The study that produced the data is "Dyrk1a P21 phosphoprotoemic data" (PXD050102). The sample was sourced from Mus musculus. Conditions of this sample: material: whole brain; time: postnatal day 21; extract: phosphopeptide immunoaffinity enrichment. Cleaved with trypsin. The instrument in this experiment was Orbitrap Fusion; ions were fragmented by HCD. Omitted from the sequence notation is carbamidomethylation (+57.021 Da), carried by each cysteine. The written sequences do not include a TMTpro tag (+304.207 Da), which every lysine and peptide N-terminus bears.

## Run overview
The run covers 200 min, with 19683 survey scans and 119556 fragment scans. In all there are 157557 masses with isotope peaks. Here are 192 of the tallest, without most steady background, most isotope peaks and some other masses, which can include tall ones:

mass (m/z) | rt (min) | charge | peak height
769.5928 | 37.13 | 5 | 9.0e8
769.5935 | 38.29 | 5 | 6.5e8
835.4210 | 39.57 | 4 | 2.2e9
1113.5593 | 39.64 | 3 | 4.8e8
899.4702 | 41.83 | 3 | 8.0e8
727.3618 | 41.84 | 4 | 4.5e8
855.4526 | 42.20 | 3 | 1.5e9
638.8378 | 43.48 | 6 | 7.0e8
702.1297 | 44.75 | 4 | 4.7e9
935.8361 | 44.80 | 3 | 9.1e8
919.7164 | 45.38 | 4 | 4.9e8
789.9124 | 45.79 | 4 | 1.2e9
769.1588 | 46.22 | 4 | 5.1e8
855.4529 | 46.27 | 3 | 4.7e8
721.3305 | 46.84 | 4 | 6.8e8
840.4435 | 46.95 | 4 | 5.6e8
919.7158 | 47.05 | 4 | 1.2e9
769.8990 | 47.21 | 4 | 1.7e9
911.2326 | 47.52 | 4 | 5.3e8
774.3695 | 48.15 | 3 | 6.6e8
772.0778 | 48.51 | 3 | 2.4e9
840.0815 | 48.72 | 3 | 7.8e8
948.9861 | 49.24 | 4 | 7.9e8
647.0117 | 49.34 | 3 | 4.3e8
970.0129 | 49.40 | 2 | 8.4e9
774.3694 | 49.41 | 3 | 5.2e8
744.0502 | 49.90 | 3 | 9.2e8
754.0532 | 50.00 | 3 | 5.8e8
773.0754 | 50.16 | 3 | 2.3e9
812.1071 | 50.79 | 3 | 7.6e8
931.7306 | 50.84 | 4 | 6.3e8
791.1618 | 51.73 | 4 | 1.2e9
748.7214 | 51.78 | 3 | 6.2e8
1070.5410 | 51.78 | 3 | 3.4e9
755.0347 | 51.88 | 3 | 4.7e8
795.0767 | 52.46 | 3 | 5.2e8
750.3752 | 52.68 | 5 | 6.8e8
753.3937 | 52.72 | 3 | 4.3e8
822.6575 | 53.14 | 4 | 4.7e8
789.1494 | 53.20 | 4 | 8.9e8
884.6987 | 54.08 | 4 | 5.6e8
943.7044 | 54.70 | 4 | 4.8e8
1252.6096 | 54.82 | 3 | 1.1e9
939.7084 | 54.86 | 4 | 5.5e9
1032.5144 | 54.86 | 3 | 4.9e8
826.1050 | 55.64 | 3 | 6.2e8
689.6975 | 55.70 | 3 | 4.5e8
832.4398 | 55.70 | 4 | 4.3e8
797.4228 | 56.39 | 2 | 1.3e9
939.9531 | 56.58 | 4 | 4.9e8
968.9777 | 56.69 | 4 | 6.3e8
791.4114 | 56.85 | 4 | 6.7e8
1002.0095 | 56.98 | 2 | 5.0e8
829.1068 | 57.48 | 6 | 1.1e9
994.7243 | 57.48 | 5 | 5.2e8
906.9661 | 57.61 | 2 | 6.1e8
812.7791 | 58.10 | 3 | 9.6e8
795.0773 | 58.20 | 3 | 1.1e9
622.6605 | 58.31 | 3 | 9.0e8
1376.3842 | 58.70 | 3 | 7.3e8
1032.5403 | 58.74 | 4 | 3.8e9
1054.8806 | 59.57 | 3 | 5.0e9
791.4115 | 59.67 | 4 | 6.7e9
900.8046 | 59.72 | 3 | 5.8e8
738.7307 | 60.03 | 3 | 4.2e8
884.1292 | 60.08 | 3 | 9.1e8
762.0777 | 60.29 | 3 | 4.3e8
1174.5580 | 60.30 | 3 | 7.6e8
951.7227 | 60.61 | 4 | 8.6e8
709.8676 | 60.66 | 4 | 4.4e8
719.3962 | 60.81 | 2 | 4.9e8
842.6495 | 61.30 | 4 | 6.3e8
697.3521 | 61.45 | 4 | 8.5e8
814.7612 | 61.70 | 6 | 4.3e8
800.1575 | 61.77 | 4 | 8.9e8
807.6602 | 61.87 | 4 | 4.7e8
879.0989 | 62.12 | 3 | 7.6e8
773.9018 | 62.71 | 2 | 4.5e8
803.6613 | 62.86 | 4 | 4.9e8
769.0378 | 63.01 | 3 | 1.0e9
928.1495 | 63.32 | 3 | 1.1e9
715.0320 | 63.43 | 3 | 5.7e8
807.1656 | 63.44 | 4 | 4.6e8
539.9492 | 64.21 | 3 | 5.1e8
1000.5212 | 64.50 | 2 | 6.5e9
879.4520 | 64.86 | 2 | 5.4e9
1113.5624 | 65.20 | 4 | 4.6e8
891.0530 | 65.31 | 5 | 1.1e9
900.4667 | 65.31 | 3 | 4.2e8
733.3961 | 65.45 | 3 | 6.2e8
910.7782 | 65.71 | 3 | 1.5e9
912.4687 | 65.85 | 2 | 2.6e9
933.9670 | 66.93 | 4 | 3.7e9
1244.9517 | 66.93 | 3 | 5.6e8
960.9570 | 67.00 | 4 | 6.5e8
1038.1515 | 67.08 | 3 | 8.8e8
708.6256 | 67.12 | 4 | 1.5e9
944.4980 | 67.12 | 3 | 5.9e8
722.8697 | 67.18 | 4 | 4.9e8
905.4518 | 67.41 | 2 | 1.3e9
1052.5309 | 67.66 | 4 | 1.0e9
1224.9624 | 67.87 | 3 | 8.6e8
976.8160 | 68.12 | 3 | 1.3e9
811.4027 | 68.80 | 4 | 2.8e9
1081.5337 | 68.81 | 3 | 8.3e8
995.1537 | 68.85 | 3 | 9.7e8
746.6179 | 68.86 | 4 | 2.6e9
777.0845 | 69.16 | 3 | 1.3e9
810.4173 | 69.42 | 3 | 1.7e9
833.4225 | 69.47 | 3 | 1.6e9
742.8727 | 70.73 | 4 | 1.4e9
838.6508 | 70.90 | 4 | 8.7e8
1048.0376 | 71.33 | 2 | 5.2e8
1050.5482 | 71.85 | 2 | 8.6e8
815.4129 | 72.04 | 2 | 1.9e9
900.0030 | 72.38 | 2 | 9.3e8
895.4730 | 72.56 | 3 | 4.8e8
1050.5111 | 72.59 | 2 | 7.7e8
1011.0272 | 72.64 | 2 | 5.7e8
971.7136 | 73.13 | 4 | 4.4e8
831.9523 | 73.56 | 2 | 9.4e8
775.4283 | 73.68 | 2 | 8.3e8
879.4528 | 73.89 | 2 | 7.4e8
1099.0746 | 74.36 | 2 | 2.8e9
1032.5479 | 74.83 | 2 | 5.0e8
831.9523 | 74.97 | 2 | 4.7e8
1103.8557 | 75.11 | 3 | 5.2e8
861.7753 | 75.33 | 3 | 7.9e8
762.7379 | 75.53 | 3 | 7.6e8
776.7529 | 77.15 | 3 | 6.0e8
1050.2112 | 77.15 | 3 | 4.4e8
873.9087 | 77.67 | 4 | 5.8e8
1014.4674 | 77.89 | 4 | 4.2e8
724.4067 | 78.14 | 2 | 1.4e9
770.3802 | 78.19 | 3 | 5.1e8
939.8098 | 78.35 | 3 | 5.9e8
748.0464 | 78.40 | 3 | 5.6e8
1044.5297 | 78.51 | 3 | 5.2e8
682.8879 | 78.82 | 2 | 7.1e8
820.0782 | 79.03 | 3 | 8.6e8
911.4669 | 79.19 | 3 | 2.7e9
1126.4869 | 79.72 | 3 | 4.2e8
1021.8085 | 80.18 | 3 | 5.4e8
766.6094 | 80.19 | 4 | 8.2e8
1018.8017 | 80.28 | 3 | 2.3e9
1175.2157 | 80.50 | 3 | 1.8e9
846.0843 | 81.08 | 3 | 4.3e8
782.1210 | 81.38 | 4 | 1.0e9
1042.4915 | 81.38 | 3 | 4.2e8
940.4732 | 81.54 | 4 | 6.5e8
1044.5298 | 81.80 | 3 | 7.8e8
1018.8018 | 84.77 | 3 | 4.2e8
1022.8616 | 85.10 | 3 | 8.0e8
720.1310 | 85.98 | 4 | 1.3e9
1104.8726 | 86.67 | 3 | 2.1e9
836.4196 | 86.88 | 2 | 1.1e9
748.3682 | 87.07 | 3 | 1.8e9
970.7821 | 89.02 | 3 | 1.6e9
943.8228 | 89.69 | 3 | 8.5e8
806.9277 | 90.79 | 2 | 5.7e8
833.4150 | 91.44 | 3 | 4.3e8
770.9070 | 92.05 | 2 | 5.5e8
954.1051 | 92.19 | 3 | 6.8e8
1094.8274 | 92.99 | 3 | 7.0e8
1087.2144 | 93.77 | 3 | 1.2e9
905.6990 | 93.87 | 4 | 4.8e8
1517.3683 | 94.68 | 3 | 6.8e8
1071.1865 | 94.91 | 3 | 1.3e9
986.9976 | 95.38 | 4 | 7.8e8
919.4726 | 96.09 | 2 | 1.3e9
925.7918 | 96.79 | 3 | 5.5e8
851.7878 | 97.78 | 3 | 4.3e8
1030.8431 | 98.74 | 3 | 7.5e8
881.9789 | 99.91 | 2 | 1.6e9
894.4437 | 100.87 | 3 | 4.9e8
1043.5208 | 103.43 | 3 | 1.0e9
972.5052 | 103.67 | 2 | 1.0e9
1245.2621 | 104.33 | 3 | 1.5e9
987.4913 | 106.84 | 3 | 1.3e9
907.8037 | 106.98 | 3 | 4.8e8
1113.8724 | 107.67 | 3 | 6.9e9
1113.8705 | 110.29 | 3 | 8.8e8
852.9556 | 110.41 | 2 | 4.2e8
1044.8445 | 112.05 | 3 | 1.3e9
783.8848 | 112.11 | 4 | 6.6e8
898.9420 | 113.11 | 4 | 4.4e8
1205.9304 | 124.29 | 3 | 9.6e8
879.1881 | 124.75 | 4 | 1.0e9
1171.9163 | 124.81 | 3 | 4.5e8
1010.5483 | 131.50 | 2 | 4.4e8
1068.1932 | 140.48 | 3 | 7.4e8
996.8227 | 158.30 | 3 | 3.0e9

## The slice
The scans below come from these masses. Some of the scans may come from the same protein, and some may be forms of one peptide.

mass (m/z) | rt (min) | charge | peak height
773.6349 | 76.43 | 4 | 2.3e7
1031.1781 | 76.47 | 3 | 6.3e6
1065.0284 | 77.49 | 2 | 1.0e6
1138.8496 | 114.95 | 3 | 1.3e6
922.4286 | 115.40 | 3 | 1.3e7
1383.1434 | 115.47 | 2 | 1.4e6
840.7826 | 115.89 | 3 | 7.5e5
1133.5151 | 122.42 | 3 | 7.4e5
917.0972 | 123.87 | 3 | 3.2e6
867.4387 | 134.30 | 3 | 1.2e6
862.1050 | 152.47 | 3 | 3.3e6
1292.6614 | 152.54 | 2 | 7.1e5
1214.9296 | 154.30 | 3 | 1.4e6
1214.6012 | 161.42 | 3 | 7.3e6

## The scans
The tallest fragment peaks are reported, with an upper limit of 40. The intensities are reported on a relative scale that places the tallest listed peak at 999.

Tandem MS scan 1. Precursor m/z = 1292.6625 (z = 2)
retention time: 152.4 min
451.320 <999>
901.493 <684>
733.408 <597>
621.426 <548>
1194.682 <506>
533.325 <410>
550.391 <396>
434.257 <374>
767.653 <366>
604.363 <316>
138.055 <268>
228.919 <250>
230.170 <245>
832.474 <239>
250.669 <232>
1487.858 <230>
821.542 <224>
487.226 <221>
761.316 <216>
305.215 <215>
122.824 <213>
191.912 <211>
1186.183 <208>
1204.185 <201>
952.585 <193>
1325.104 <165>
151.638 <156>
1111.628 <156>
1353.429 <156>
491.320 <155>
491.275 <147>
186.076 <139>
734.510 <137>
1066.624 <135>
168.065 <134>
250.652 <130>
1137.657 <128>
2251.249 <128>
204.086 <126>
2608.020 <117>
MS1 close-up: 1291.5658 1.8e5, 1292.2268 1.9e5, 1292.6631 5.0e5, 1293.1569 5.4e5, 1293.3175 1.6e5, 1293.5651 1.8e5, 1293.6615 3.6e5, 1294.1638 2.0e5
Rank 1: EVAEVS(ph)PLS(ph)AANMSIAVK (almost certain, 99%)
From: Voltage-dependent P/Q-type calcium channel subunit alpha-1A (Cacna1a, P97445)
Explained peaks:
451.320: y1+
901.493: b6-H3PO4+
733.408: b4+
621.426: y3+
533.325: b2+
550.391: y2+
434.257: b1+
604.363: b3+
832.474: b5+
1487.858: y12-H3PO4+
821.542: y5+
305.215: tag ion
952.585: y6+
1111.628: b8-H3PO4+
734.510: y4+
1066.624: y7+
1137.657: y8+

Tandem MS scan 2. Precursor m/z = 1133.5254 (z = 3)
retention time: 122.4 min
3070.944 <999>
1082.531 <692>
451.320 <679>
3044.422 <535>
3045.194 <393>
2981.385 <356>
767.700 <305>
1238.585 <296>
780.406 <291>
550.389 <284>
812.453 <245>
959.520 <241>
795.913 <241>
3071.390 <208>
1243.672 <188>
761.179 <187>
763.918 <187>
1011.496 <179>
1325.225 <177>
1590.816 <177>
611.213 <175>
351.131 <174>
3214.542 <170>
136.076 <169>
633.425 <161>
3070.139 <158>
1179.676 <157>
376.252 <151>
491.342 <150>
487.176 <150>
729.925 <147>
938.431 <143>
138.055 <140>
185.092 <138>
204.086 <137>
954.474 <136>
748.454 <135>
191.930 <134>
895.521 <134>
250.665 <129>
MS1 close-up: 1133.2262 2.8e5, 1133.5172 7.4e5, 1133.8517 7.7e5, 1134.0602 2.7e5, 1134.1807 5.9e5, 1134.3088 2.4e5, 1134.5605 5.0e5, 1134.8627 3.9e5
Rank 1: ASTTDSSGASS(ph)PDMEPSYGGGLFDM(ox)VK (more likely than not, 80%) / ASTTDSSGAS(ph)SPDMEPSYGGGLFDM(ox)VK (less likely, 10%)
The fragments leave the site open.
From: Isoform 3 of Auxilin (Dnajc6, Q80TZ3-3)
Explained peaks, taking the likeliest candidate:
1082.531: b9+
451.320: y1+
1238.585: b11-H3PO4+
780.406: b5+
550.389: y2+
812.453: y4+
959.520: y5+
795.913: y12++
1243.672: y9+
763.918: y12-CH4SO++
1011.496: b8+
1590.816: y12+
136.076: Y immonium
633.425: y3-CH4SO+
1179.676: y9-CH4SO+
376.252: b1+
185.092: int. PS
954.474: b7+
748.454: y4-CH4SO+
895.521: y5-CH4SO+

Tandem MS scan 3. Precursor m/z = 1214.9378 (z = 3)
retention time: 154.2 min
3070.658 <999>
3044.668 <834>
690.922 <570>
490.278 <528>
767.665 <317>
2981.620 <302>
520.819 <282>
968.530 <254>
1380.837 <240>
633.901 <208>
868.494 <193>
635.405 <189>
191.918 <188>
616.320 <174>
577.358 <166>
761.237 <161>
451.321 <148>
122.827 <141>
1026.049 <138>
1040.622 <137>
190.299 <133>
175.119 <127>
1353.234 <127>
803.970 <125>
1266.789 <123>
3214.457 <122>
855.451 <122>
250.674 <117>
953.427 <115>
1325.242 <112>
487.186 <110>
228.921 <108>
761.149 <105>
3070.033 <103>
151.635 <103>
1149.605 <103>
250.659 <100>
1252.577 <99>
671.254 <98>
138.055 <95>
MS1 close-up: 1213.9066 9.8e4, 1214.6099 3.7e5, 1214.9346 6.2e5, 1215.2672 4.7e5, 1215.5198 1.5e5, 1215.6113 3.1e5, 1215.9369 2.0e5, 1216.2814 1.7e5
Rank 1: SKTDLLNPEEAEDQLADIAS(ph)VGS(ph)PFAR via the M+1 peak (highly likely, 95%)
From: Voltage-dependent P/Q-type calcium channel subunit alpha-1A (Cacna1a, P97445)
Explained peaks:
690.922: b7++
490.278: y4+
520.819: b4++
968.530: b12++
1380.837: b7+
633.901: b6++
868.494: b10++
616.320: y6-H3PO4+
577.358: b5++
1026.049: b13++
1040.622: b4+
175.119: y1+
803.970: b9++
1266.789: b6+
953.427: y9-H3PO4+
1252.577: y12-H3PO4+
671.254: int. PEEAED

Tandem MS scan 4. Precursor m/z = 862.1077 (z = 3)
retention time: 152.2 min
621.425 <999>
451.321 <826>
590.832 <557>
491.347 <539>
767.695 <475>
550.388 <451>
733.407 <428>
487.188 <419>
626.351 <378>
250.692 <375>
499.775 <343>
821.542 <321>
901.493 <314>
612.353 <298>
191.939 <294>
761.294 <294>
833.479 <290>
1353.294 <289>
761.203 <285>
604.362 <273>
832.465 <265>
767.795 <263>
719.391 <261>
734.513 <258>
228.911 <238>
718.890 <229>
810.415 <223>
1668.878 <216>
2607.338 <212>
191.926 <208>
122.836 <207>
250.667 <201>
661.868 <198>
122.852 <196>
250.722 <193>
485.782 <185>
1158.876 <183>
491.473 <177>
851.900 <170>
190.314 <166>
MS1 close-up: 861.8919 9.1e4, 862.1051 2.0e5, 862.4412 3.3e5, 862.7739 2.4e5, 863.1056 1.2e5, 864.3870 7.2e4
Same neutral mass as scan 1, in a different charge state and at about the same time. Shared peaks include scan 1's b3+, b4+, b5+, y1+, y2+, y3+, y4+ and y5+.
Rank 1: EVAEVS(ph)PLS(ph)AANMSIAVK (almost certain, 99%)
From: Voltage-dependent P/Q-type calcium channel subunit alpha-1A (Cacna1a, P97445)
Explained peaks:
621.425: y3+
451.321: y1+
550.388: y2+
733.407: b4+
821.542: y5+
901.493: b6-H3PO4+
604.362: b3+
832.465: b5+
734.513: y4+

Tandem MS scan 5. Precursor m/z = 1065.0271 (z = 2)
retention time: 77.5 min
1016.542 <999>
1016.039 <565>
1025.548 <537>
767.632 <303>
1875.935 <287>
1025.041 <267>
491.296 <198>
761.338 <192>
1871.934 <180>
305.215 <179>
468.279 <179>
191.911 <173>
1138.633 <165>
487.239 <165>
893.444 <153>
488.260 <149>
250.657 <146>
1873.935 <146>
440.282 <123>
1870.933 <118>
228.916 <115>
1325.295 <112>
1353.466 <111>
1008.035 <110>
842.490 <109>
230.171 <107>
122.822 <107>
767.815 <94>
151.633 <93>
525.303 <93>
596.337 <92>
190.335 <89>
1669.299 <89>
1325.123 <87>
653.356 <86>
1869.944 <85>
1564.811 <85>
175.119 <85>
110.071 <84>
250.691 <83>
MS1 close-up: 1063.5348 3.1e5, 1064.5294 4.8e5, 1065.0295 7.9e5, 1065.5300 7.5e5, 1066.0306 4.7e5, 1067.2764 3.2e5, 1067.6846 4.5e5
Rank 1: YGAGGGGS(ph)GPAAGVVVGAAGGR (highly likely, 90%)
From: Voltage-dependent P/Q-type calcium channel subunit alpha-1A (Cacna1a, P97445)
Explained peaks:
1016.542: precursor-H3PO4++ isotope
1016.039: precursor-H3PO4++
305.215: tag ion
468.279: b1+
1138.633: y14+
893.444: b8-H3PO4+
488.260: y6+
440.282: a1+
842.490: y10+
525.303: b2+
596.337: b3+
653.356: b4+
175.119: y1+

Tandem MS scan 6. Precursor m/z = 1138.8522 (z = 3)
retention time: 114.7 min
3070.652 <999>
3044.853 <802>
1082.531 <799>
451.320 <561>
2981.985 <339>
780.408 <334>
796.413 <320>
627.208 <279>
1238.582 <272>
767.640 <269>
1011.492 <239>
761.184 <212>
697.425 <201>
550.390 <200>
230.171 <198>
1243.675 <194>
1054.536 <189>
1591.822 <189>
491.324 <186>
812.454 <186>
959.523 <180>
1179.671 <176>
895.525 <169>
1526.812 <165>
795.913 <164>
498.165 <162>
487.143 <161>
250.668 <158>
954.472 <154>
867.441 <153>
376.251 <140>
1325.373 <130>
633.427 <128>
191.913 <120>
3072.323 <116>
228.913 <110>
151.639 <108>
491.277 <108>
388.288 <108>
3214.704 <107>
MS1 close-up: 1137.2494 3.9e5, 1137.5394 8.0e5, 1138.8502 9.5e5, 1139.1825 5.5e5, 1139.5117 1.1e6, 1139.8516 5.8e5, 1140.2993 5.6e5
Rank 1: ASTTDSSGASS(ph)PDM(ox)EPSYGGGLFDM(ox)VK (highly likely, 85%) / ASTTDSSGAS(ph)SPDM(ox)EPSYGGGLFDM(ox)VK (less likely, 10%)
The fragments leave the site open.
From: Isoform 3 of Auxilin (Dnajc6, Q80TZ3-3)
Explained peaks, taking the likeliest candidate:
1082.531: b9+
451.320: y1+
780.408: b5+
1238.582: b11-H3PO4+
1011.492: b8+
697.425: y3+
550.390: y2+
1243.675: y9+
1054.536: a9+
812.454: y4+
959.523: y5+
1179.671: y9-CH4SO+
895.525: y5-CH4SO+
1526.812: y12-CH4SO+
795.913: y12++
954.472: b7+
867.441: b6+
376.251: b1+
633.427: y3-CH4SO+

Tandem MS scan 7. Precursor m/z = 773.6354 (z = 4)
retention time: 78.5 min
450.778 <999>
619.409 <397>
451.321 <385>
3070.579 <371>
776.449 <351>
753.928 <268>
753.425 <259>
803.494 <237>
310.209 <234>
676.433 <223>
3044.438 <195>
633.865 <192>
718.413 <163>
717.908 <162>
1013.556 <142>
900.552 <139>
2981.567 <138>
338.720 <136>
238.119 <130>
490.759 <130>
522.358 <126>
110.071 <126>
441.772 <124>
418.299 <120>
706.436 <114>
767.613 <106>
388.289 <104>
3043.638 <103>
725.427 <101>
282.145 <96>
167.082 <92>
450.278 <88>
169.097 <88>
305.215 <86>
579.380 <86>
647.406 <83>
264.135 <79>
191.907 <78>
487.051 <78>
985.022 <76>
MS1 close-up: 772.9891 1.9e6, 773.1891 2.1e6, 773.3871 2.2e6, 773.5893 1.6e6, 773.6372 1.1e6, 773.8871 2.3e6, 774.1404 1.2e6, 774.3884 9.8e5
Rank 1: LATGEPAS(ph)PHDSLGHS(ph)GLPPSPAK (about even, 55%) / LATGEPAS(ph)PHDS(ph)LGHSGLPPSPAK (less likely, 30%)
The fragments leave the site open.
From: Voltage-dependent P/Q-type calcium channel subunit alpha-1A (Cacna1a, P97445)
Explained peaks, taking the likeliest candidate:
450.778: y6++
619.409: y3+
451.321: y1+
776.449: b5+
803.494: y5+
310.209: y3++
1013.556: b8-H3PO4+
900.552: y6+
522.358: y2+
110.071: H immonium
441.772: y6-H2O++
418.299: b1+
706.436: y4+
282.145: int. PPS
169.097: int. PA
305.215: tag ion
647.406: b4+
264.135: int. PPS-H2O

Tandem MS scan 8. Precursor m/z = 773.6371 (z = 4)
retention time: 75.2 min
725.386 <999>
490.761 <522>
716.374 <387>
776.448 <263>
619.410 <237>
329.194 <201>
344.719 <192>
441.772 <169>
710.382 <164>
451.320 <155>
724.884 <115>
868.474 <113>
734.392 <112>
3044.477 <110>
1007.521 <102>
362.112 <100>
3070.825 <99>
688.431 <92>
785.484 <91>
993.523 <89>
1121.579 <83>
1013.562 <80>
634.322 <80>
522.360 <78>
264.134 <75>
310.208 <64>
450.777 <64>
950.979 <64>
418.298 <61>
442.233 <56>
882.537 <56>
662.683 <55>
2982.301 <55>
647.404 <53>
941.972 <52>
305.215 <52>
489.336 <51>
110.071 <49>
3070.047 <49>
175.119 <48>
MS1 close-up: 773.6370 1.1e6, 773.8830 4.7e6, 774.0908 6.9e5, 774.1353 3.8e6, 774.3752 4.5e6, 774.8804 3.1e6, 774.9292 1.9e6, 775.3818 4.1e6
Rank 1: LATGEPAS(ph)PHDSLGHSGLPPS(ph)PAK (highly likely, 85%) / LATGEPASPHDS(ph)LGHSGLPPS(ph)PAK (less likely, 5%) / LATGEPASPHDSLGHS(ph)GLPPS(ph)PAK (less likely, 5%)
The fragments leave the site open.
From: Voltage-dependent P/Q-type calcium channel subunit alpha-1A (Cacna1a, P97445)
Explained peaks, taking the likeliest candidate:
490.761: y6++
716.374: y11++
776.448: b5+
619.410: y3+
344.719: y4-H3PO4++
441.772: y6-H3PO4++
451.320: y1+
1007.521: b18-H3PO4++
362.112: int. PPS(ph)
688.431: y4-H3PO4+
785.484: y5-H3PO4+
1013.562: b8-H3PO4+
522.360: y2+
310.208: y3++
950.979: b17-H3PO4++
418.298: b1+
442.233: y5++
882.537: y6-H3PO4+
647.404: b4+
305.215: tag ion
489.336: b2+
110.071: H immonium

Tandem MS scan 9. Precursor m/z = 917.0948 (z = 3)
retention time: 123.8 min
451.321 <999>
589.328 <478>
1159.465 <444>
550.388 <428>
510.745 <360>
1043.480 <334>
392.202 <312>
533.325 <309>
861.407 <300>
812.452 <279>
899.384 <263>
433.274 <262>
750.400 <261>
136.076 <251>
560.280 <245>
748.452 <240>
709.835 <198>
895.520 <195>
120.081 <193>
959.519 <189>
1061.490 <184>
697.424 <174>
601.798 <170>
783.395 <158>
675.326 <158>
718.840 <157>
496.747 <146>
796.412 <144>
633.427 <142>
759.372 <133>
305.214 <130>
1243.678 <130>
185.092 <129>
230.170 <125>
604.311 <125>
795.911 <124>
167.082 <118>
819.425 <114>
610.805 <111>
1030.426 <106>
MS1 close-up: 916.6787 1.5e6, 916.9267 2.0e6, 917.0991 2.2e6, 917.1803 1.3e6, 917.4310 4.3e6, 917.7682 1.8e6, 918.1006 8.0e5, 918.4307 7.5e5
Relative to scan 6, this peptide measures about 665.27 Da lighter. Shared peaks include that scan's y1+, y2+, y3+, y4+, y5+, y9+ and y12++.
Rank 1: GASS(ph)PDMEPSYGGGLFDM(ox)VK (highly likely, 85%) / GAS(ph)SPDMEPSYGGGLFDM(ox)VK (less likely, 15%)
The fragments leave the site open.
From: Isoform 3 of Auxilin (Dnajc6, Q80TZ3-3) (or a close relative)
Explained peaks, taking the likeliest candidate:
451.321: y1+
589.328: b4-H3PO4+
1159.465: b8+
550.388: y2+
812.452: y4+
899.384: b6+
433.274: b2+
136.076: Y immonium
748.452: y4-CH4SO+
895.520: y5-CH4SO+
120.081: F immonium
959.519: y5+
1061.490: b8-H3PO4+
697.424: y3+
796.412: y12++ isotope
633.427: y3-CH4SO+
305.214: tag ion
1243.678: y9+
185.092: int. PS
795.911: y12++
167.082: int. PS-H2O
1030.426: b7+

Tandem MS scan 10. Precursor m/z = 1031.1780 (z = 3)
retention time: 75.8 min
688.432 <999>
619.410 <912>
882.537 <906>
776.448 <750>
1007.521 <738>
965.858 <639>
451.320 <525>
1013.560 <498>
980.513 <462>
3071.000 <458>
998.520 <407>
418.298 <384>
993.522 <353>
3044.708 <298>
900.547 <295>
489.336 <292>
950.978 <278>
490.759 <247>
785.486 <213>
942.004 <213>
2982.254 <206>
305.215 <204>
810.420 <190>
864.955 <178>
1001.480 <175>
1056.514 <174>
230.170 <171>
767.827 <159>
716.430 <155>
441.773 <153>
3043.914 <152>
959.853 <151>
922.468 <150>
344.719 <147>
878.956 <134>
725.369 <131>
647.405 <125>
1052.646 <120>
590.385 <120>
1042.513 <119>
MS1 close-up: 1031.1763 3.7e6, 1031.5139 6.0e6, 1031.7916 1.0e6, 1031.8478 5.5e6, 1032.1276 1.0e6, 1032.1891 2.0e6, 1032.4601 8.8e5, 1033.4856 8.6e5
Same neutral mass as scan 8, at another charge. The peaks in common include scan 8's b1+, b2+, b4+, b5+, y1+, y3+ and y6++.
Rank 1: LATGEPAS(ph)PHDSLGHSGLPPS(ph)PAK (almost certain, 98%)
From: Voltage-dependent P/Q-type calcium channel subunit alpha-1A (Cacna1a, P97445)
Explained peaks:
688.432: y4-H3PO4+
619.410: y3+
882.537: y6-H3PO4+
776.448: b5+
1007.521: b18-H3PO4++
451.320: y1+
1013.560: b8-H3PO4+
980.513: y6+
998.520: precursor-H3PO4+++
418.298: b1+
489.336: b2+
950.978: b17-H3PO4++
490.759: y6++
785.486: y5-H3PO4+
942.004: y16-H3PO4++
305.215: tag ion
810.420: b14-H3PO4++
1056.514: b18++
441.773: y6-H3PO4++
922.468: b16-H3PO4++
344.719: y4-H3PO4++
878.956: b15-H3PO4++
725.369: b12-H3PO4++
647.405: b4+
1052.646: y8-H3PO4+
590.385: b3+

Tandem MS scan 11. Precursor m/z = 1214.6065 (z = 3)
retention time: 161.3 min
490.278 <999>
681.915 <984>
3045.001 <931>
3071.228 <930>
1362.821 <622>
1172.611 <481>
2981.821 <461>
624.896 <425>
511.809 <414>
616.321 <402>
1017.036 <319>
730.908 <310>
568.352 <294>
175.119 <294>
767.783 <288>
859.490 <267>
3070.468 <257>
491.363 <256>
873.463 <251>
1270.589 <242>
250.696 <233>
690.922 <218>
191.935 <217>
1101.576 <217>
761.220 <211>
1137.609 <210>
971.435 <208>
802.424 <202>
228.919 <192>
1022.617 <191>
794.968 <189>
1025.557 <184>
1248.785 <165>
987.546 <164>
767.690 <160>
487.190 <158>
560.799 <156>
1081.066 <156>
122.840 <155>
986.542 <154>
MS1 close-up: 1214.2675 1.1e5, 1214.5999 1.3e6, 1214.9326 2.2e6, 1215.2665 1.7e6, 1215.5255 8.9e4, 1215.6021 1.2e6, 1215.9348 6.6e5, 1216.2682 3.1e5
Rank 1: S(ph)KTDLLNPEEAEDQLADIASVGS(ph)PFAR (more likely than not, 75%) / SKT(ph)DLLNPEEAEDQLADIASVGS(ph)PFAR (less likely, 15%)
The fragments leave the site open.
From: Voltage-dependent P/Q-type calcium channel subunit alpha-1A (Cacna1a, P97445)
Explained peaks, taking the likeliest candidate:
490.278: y4+
681.915: b7-H3PO4++
1362.821: b7-H3PO4+
1172.611: y12-H3PO4+
624.896: b6-H3PO4++
511.809: b4-H3PO4++
616.321: y6-H3PO4+
1017.036: b13-H3PO4++
730.908: b7++
568.352: b5-H3PO4++
175.119: y1+
859.490: b10-H3PO4++
873.463: y9-H3PO4+
1270.589: y12+
1101.576: y11-H3PO4+
1137.609: b15-H3PO4++
971.435: y9+
802.424: y8-H3PO4+
1022.617: b4-H3PO4+
794.968: b9-H3PO4++
1248.785: b6-H3PO4+
987.546: b3-H2O+
560.799: b4++
1081.066: b14-H3PO4++
986.542: y10-H3PO4+

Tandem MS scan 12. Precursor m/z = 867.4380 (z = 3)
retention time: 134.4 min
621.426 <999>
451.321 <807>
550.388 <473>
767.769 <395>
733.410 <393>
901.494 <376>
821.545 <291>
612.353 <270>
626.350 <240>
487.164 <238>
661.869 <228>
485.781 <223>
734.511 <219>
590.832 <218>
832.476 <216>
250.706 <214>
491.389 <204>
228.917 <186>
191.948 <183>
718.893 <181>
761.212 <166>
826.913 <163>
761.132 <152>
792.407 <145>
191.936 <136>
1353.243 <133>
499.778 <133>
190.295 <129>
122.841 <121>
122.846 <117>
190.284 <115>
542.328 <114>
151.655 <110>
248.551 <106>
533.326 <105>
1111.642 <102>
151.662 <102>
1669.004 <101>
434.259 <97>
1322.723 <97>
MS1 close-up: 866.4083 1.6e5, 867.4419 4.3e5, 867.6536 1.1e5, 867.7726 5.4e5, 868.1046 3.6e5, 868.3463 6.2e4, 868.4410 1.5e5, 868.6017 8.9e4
Compared with scan 1, the neutral mass is about 15.98 Da heavier. The peaks in common include scan 1's b2+, b4+, b5+, y1+, y2+, y3+, y4+ and y5+.
Rank 1: EVAEVS(ph)PLS(ph)AANM(ox)SIAVK (almost certain, 99%)
From: Voltage-dependent P/Q-type calcium channel subunit alpha-1A (Cacna1a, P97445)
Explained peaks:
621.426: y3+
451.321: y1+
550.388: y2+
733.410: b4+
901.494: b6-H3PO4+
821.545: y5+
734.511: y4+
832.476: b5+
792.407: y12-H2O++
533.326: b2+
1111.642: b8-H3PO4+
434.259: b1+

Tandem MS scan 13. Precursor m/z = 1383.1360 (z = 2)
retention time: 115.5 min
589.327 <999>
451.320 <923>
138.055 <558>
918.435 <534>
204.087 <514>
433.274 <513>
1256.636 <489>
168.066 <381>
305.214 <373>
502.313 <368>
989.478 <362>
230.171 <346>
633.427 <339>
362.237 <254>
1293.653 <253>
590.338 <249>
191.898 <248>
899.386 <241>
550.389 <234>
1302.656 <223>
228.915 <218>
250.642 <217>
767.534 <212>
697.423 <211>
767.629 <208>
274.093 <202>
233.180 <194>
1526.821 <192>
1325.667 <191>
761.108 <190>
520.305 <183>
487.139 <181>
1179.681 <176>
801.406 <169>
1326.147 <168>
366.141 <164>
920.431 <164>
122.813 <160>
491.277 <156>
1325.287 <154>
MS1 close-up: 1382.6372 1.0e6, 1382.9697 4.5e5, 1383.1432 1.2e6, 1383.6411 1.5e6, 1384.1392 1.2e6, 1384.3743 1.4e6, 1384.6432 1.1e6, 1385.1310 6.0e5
Against scan 9, this peptide measures about 15.99 Da heavier. The peaks in common include scan 9's b2+, b6+, y1+, y2+ and y3+.
Rank 1: GASS(ph)PDM(ox)EPSYGGGLFDM(ox)VK (highly likely, 90%)
From: Isoform 3 of Auxilin (Dnajc6, Q80TZ3-3) (or a close relative)
Explained peaks:
589.327: b4-H3PO4+
451.320: y1+
433.274: b2+
305.214: tag ion
633.427: y3-CH4SO+
362.237: b1+
899.386: b6+
550.389: y2+
697.423: y3+
1526.821: y12-CH4SO+
520.305: b3+
801.406: b6-H3PO4+

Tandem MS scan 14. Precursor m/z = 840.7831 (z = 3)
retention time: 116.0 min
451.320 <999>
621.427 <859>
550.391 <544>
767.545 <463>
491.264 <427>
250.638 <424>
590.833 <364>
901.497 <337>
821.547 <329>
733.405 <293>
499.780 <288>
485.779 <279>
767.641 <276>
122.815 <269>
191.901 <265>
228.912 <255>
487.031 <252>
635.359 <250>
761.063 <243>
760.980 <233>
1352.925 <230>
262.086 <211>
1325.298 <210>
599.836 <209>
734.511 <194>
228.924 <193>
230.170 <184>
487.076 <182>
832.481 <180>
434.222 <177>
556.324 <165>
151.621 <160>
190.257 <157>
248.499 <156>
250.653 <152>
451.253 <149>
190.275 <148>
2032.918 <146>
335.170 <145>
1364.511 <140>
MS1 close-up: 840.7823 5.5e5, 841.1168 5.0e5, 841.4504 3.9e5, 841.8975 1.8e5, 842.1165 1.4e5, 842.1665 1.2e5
Compared with scan 12, the neutral mass is about 79.96 Da lighter. Recurring here: that scan's b4+, b5+, y1+, y2+, y3+, y4+ and y5+.
Rank 1: EVAEVS(ph)PLSAANM(ox)SIAVK (highly likely, 90%)
From: Voltage-dependent P/Q-type calcium channel subunit alpha-1A (Cacna1a, P97445)
Explained peaks:
451.320: y1+
621.427: y3+
550.391: y2+
901.497: b6-H3PO4+
821.547: y5+
733.405: b4+
734.511: y4+
832.481: b5+

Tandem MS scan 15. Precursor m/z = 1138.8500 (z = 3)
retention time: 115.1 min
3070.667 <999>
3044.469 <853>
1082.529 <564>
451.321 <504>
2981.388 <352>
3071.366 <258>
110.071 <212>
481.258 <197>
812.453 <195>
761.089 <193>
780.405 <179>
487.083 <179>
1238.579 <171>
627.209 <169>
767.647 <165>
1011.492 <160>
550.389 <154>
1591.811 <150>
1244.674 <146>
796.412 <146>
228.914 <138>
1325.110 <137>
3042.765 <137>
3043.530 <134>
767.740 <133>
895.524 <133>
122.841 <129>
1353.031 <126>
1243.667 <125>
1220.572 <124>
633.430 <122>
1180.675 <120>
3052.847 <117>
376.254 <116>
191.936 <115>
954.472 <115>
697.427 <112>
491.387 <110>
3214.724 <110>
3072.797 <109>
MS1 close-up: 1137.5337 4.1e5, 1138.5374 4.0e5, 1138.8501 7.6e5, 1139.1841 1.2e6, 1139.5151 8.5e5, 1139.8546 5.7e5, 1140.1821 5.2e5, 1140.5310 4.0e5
Same precursor as scan 6 and at about the same time. The peaks in common include scan 6's b7+, b8+, b9+, y1+, y2+, y3+, y4+ and y9+.
Rank 1: ASTTDSSGASS(ph)PDM(ox)EPSYGGGLFDM(ox)VK (more likely than not, 70%) / ASTTDSSGAS(ph)SPDM(ox)EPSYGGGLFDM(ox)VK (less likely, 10%) / ASTTDSSGASSPDM(ox)EPS(ph)YGGGLFDM(ox)VK (less likely, 5%)
The fragments leave the site open.
From: Isoform 3 of Auxilin (Dnajc6, Q80TZ3-3)
Explained peaks, taking the likeliest candidate:
1082.529: b9+
451.321: y1+
812.453: y4+
780.405: b5+
1238.579: b11-H3PO4+
1011.492: b8+
550.389: y2+
1244.674: y9+ isotope
895.524: y5-CH4SO+
1243.667: y9+
633.430: y3-CH4SO+
376.254: b1+
954.472: b7+
697.427: y3+

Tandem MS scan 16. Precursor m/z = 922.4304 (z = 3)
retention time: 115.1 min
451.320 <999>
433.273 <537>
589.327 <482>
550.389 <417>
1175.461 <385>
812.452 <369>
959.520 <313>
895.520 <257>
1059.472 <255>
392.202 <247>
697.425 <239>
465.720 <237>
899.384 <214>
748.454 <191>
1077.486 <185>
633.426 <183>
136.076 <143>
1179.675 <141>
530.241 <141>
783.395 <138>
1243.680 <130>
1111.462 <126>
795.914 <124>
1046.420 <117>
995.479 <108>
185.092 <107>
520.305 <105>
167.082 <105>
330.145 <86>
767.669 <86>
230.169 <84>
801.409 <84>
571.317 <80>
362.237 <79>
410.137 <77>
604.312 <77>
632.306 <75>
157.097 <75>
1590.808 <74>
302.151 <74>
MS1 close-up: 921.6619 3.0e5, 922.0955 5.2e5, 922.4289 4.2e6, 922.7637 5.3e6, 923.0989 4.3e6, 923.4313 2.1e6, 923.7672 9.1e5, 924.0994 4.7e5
The same neutral mass as scan 13, at another charge and at about the same time. Recurring here: that scan's b1+, b2+, b3+, b6+, y1+, y2+ and y3+.
Rank 1: GASS(ph)PDM(ox)EPSYGGGLFDM(ox)VK (almost certain, 99%)
From: Isoform 3 of Auxilin (Dnajc6, Q80TZ3-3) (or a close relative)
Explained peaks:
451.320: y1+
433.273: b2+
589.327: b4-H3PO4+
550.389: y2+
1175.461: b8+
812.452: y4+
959.520: y5+
895.520: y5-CH4SO+
697.425: y3+
899.384: b6+
748.454: y4-CH4SO+
1077.486: b8-H3PO4+
633.426: y3-CH4SO+
136.076: Y immonium
1179.675: y9-CH4SO+
1243.680: y9+
1111.462: b8-CH4SO+
795.914: y12++
1046.420: b7+
185.092: int. PS
520.305: b3+
167.082: int. PS-H2O
801.409: b6-H3PO4+
362.237: b1+
410.137: int. FDM(ox)
157.097: int. PS-CO
1590.808: y12+

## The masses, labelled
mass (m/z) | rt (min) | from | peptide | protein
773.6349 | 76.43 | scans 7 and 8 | LATGEPAS(ph)PHDSLGHSGLPPS(ph)PAK (site uncertain) | Cacna1a
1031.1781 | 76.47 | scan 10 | LATGEPAS(ph)PHDSLGHSGLPPS(ph)PAK | Cacna1a
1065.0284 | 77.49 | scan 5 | YGAGGGGS(ph)GPAAGVVVGAAGGR | Cacna1a
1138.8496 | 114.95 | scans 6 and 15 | ASTTDSSGASS(ph)PDM(ox)EPSYGGGLFDM(ox)VK (site uncertain) | Dnajc6
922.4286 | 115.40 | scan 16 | GASS(ph)PDM(ox)EPSYGGGLFDM(ox)VK | Dnajc6 (or a close relative)
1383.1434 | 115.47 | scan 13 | GASS(ph)PDM(ox)EPSYGGGLFDM(ox)VK | Dnajc6 (or a close relative)
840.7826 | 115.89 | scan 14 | EVAEVS(ph)PLSAANM(ox)SIAVK | Cacna1a
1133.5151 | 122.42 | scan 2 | ASTTDSSGASS(ph)PDMEPSYGGGLFDM(ox)VK (site uncertain) | Dnajc6
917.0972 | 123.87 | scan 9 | GASS(ph)PDMEPSYGGGLFDM(ox)VK (site uncertain) | Dnajc6 (or a close relative)
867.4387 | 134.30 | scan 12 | EVAEVS(ph)PLS(ph)AANM(ox)SIAVK | Cacna1a
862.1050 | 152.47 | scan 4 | EVAEVS(ph)PLS(ph)AANMSIAVK | Cacna1a
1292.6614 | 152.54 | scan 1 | EVAEVS(ph)PLS(ph)AANMSIAVK | Cacna1a
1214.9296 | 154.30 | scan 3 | SKTDLLNPEEAEDQLADIAS(ph)VGS(ph)PFAR via the M+1 peak | Cacna1a
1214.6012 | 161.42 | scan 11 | S(ph)KTDLLNPEEAEDQLADIASVGS(ph)PFAR (site uncertain) | Cacna1a

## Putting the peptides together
- Scans 1, 3, 4, 5, 7, 8, 10, 11, 12 and 14: 4 peptides of Voltage-dependent P/Q-type calcium channel subunit alpha-1A (Cacna1a, P97445). These scans cover residues 12-33, 431-457, 747-764 and 1031-1054 of its 2368 residues.
- Scans 2, 6, 9, 13, 15 and 16: 2 peptides of Isoform 3 of Auxilin (Dnajc6, Q80TZ3-3). These scans cover residues 56-82 of its 968 residues. 1 of the peptides could also come from a close relative.